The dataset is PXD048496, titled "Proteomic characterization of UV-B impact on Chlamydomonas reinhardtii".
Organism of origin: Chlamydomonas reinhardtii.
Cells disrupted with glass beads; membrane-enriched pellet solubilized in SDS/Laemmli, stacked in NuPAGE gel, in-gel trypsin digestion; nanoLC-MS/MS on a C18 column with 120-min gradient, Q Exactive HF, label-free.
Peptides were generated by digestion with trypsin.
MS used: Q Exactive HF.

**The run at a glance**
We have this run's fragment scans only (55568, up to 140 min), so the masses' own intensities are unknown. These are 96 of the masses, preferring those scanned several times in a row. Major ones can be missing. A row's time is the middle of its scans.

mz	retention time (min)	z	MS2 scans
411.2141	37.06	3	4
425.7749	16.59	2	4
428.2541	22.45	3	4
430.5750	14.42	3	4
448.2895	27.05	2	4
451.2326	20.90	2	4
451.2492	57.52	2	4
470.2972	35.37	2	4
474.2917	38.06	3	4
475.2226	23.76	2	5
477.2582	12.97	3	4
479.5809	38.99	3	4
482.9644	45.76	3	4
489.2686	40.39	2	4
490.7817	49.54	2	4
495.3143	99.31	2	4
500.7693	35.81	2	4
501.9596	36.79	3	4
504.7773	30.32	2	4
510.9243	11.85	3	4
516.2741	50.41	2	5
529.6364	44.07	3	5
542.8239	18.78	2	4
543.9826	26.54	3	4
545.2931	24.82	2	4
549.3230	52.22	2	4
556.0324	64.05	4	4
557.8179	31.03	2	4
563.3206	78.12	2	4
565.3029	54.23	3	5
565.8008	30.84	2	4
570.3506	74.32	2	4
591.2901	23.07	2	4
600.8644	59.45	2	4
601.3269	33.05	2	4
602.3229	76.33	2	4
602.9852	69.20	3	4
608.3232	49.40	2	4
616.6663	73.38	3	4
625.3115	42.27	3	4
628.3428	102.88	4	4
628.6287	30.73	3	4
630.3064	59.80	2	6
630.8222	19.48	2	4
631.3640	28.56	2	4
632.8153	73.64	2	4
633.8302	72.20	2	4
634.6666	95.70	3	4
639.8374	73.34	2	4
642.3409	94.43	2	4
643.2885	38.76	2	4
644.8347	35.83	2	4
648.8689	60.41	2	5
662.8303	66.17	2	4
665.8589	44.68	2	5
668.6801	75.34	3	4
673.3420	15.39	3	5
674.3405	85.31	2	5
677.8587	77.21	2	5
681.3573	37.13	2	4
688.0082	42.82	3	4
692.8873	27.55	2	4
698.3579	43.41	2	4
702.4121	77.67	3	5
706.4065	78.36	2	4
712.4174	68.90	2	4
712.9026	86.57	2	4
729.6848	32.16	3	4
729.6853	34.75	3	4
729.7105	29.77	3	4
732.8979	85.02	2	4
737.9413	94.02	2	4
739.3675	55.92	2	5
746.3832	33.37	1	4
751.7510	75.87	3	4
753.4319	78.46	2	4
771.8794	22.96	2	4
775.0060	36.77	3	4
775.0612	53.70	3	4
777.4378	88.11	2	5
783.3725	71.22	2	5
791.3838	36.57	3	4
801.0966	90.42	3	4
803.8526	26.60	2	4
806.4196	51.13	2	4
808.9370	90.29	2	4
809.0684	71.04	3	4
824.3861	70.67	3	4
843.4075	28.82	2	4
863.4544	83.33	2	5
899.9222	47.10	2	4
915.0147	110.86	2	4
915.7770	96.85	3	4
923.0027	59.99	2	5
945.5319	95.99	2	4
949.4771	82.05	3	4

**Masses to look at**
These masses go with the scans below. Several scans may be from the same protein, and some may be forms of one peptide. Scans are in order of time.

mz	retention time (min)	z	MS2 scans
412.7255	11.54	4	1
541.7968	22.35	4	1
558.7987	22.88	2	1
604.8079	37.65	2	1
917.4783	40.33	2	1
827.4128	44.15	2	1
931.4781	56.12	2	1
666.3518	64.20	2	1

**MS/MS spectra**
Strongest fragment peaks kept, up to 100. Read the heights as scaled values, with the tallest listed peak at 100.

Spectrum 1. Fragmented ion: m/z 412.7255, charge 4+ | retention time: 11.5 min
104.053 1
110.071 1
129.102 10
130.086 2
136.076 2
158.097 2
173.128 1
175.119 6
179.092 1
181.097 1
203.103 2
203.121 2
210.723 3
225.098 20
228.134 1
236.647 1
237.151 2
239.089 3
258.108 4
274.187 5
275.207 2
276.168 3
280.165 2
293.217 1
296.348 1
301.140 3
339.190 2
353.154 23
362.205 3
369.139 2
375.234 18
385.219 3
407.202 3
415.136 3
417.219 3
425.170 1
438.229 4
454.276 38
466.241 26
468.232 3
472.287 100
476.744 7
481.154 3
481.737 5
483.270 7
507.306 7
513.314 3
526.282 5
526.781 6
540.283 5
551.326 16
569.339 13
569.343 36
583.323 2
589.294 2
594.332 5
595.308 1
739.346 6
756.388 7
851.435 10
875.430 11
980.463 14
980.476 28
Assigned peaks: y1 = 175.119; y2 = 274.187; y3 = 375.234; y4 = 472.287; y4++ = 236.647; y5 = 569.339; b2 = 225.098; b3 = 353.154; b4 = 466.241; b5 = 594.332; b7 = 851.435; b8 = 980.476; b9++ = 540.283; y4-H2O = 454.276; y4-NH3++ = 228.134; y5-H2O = 551.326; y5-H2O++ = 276.168; b7-H2O++ = 417.219; b8-H2O++ = 481.737; internal-QE = 258.108; internal-HQLK = 507.306; Imm-H = 110.071
Best match: SHQLKQEEVPPTVR
Posterior probability: 99%

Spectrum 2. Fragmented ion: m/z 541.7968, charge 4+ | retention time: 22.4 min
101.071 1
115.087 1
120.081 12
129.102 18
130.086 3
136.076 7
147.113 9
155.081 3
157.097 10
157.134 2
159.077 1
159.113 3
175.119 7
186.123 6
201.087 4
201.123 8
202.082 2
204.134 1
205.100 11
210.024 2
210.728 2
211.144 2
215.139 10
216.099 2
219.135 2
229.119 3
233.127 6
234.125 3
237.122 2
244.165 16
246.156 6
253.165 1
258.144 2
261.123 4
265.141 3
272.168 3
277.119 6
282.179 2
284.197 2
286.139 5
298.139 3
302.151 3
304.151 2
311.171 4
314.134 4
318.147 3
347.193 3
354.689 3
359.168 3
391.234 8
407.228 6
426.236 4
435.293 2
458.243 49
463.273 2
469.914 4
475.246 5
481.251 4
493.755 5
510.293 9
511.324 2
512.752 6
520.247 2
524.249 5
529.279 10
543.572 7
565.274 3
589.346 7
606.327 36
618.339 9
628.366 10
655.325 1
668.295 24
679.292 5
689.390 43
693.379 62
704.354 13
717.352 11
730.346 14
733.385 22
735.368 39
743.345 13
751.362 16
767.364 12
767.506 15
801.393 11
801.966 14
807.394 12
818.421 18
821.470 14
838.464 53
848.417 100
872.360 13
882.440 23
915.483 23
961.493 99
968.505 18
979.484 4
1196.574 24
Assigned peaks: y1 = 175.119; y7 = 693.379; y7++ = 347.193; y8 = 821.470; y11++ = 589.346; y13++ = 689.390; y15++ = 801.966; b2 = 202.082; Imm-Q = 101.071; Imm-F = 120.081
Best match: NSVNFPQTVLDKKPGHIGGR
Posterior probability: 90%

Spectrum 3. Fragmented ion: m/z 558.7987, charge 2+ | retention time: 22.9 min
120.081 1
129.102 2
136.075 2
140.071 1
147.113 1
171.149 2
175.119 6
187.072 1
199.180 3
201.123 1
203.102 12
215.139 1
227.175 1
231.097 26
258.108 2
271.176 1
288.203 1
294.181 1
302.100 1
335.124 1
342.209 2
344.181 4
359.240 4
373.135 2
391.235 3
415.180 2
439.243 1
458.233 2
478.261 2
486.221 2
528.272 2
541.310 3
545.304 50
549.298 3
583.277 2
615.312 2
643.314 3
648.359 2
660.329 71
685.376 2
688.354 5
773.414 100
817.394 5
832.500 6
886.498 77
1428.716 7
Assigned peaks: y1 = 175.119; y2 = 288.203; y3 = 359.240; y5 = 545.304; y6 = 660.329; y7 = 773.414; y8 = 886.498; b2 = 231.097; b3 = 344.181; y2-NH3 = 271.176; y3-NH3 = 342.209; y5-NH3 = 528.272; a2 = 203.102; internal-GE = 187.072; internal-II-CO = 199.180; internal-II = 227.175; internal-GEA = 258.108; internal-DGE = 302.100; internal-DGEA = 373.135; internal-IDGE = 415.180
Best match: TEIIDGEALR
Posterior probability: 99%

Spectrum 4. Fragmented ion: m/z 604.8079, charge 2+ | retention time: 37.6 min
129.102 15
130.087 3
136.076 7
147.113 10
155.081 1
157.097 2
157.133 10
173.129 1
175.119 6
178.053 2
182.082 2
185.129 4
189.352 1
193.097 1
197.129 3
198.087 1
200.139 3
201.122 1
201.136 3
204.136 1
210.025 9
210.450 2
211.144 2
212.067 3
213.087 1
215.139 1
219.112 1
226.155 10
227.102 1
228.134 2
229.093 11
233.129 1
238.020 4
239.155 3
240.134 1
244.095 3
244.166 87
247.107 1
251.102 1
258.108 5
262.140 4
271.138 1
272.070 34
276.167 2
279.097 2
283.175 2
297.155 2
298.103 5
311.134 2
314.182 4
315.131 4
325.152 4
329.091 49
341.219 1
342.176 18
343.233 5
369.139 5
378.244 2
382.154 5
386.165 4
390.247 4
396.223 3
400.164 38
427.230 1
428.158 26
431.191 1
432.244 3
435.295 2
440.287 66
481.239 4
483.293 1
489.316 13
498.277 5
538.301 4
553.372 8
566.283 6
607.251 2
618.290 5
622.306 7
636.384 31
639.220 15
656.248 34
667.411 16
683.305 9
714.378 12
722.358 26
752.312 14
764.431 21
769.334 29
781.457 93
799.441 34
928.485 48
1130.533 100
Assigned peaks: y1 = 147.113; y2 = 244.166; y3 = 343.233; y4 = 440.287; y5 = 553.372; y6 = 667.411; y7 = 781.457; b3 = 272.070; b4 = 329.091; b5 = 428.158; b7 = 656.248; b8 = 769.334; y1-H2O = 129.102; y1-NH3 = 130.087; y2-H2O = 226.155; y7-NH3 = 764.431; b7-NH3 = 639.220; b8-NH3 = 752.312; a5 = 400.164; internal-GV = 157.097; internal-PV = 197.129; internal-NI-CO = 200.139; internal-IP = 211.144; internal-NI = 228.134; internal-NN = 229.093; internal-GVN = 271.138; internal-NNI = 342.176
Best match: C(+39.99)GAGVNNIPVPK
Posterior probability: 70%

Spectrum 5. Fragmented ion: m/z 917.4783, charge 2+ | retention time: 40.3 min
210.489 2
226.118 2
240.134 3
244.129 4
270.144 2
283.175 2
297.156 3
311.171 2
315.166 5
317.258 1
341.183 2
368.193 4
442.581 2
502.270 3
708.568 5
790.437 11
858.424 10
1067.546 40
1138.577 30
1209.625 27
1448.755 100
Assigned peaks: y8 = 790.437; y11 = 1067.546; y12 = 1138.577; y13 = 1209.625; y16 = 1448.755; b3 = 244.129; b4 = 315.166; b3-H2O = 226.118; b4-H2O = 297.156; b5-H2O = 368.193; internal-AAP = 240.134; internal-AAAP = 311.171
Best match: TAAAAPAAAAGGYSGPAFAIK
Posterior probability: 90%

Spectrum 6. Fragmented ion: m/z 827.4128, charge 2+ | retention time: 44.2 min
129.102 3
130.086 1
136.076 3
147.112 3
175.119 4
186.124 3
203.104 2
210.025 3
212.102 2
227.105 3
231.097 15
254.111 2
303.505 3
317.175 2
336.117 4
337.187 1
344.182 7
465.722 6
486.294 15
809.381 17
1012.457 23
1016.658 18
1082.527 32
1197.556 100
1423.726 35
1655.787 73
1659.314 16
Relative to scan 3, this peptide measures about 537.23 Da heavier. Recurring here: that scan's b2 and b3. Moved by the same mass: that scan's y5 to 1082.527 (y9 here), y6 to 1197.556 (y10 here), y8 to 1423.726 (y12 here).
Assigned peaks: y1 = 147.112; y9 = 1082.527; y10 = 1197.556; y12 = 1423.726; b2 = 231.097; b3 = 344.182; y1-H2O = 129.102; y1-NH3 = 130.086; a2 = 203.104; Imm-Y = 136.076
Best match: TEIIDGEALRDMYK
Posterior probability: 90%

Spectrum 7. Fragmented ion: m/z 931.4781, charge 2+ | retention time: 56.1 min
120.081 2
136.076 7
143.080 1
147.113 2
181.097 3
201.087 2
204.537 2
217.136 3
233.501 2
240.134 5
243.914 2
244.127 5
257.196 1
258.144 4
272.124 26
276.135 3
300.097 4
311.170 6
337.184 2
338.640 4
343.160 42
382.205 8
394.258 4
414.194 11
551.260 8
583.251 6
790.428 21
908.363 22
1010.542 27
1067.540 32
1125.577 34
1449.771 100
Assigned peaks: y1 = 147.113; y11 = 1067.540; b2 = 201.087; b3 = 272.124; b4 = 343.160; b5 = 414.194; a3 = 244.127; internal-AAP = 240.134; internal-AAAP = 311.170; internal-PAAAA = 382.205; Imm-F = 120.081; Imm-Y = 136.076
Best match: (+27.99)-TAAAAPAAAAGGYSGPAFAIK
Posterior probability: 40%

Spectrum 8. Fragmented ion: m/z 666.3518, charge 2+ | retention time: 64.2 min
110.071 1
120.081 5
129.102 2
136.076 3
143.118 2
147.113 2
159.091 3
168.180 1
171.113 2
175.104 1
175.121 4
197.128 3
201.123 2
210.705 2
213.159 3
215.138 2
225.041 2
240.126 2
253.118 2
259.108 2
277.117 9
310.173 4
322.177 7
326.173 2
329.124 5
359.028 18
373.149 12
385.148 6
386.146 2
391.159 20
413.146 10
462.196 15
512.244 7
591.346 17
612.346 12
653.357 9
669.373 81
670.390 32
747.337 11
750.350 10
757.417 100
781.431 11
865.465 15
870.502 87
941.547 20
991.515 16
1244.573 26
Assigned peaks: y1 = 175.121; y6 = 670.390; y7 = 757.417; y8 = 870.502; y9 = 941.547; b2 = 277.117; b3 = 391.159; b4 = 462.196; y6-NH3 = 653.357; b2-H2O = 259.108; b3-H2O = 373.149; internal-GL-CO = 143.118; internal-GL = 171.113; internal-PV = 197.128; internal-IS = 201.123; Imm-F = 120.081
Best match: (+27.99)-TFNAISPVGLER
Posterior probability: 90%

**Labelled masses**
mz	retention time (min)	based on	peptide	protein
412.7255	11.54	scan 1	SHQLKQEEVPPTVR	Phosphoglycerate dehydrogenase (A0A2K3DKV5)
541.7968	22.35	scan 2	NSVNFPQTVLDKKPGHIGGR	Phosphoglycerate dehydrogenase (A0A2K3DKV5)
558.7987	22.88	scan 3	TEIIDGEALR	Phosphoglycerate dehydrogenase (A0A2K3DKV5)
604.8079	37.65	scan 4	C(+39.99)GAGVNNIPVPK (uncertain)	Phosphoglycerate dehydrogenase (A0A2K3DKV5), if the peptide is right
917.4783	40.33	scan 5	TAAAAPAAAAGGYSGPAFAIK	a variant or close relative of Phosphoglycerate dehydrogenase (A0A2K3DKV5)
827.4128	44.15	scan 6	TEIIDGEALRDMYK	Phosphoglycerate dehydrogenase (A0A2K3DKV5)
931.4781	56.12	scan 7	(+27.99)-TAAAAPAAAAGGYSGPAFAIK (only a guess)	a variant or close relative of Phosphoglycerate dehydrogenase (A0A2K3DKV5), if the peptide is right
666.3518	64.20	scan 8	(+27.99)-TFNAISPVGLER	Phosphoglycerate dehydrogenase (A0A2K3DKV5)

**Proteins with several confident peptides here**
- Scans 1, 2, 3, 5, 6 and 8: 6 peptides of Phosphoglycerate dehydrogenase (CHLRE_07g344400v5, A0A2K3DKV5) or of its close relatives. Scans 4 and 7 may belong here too.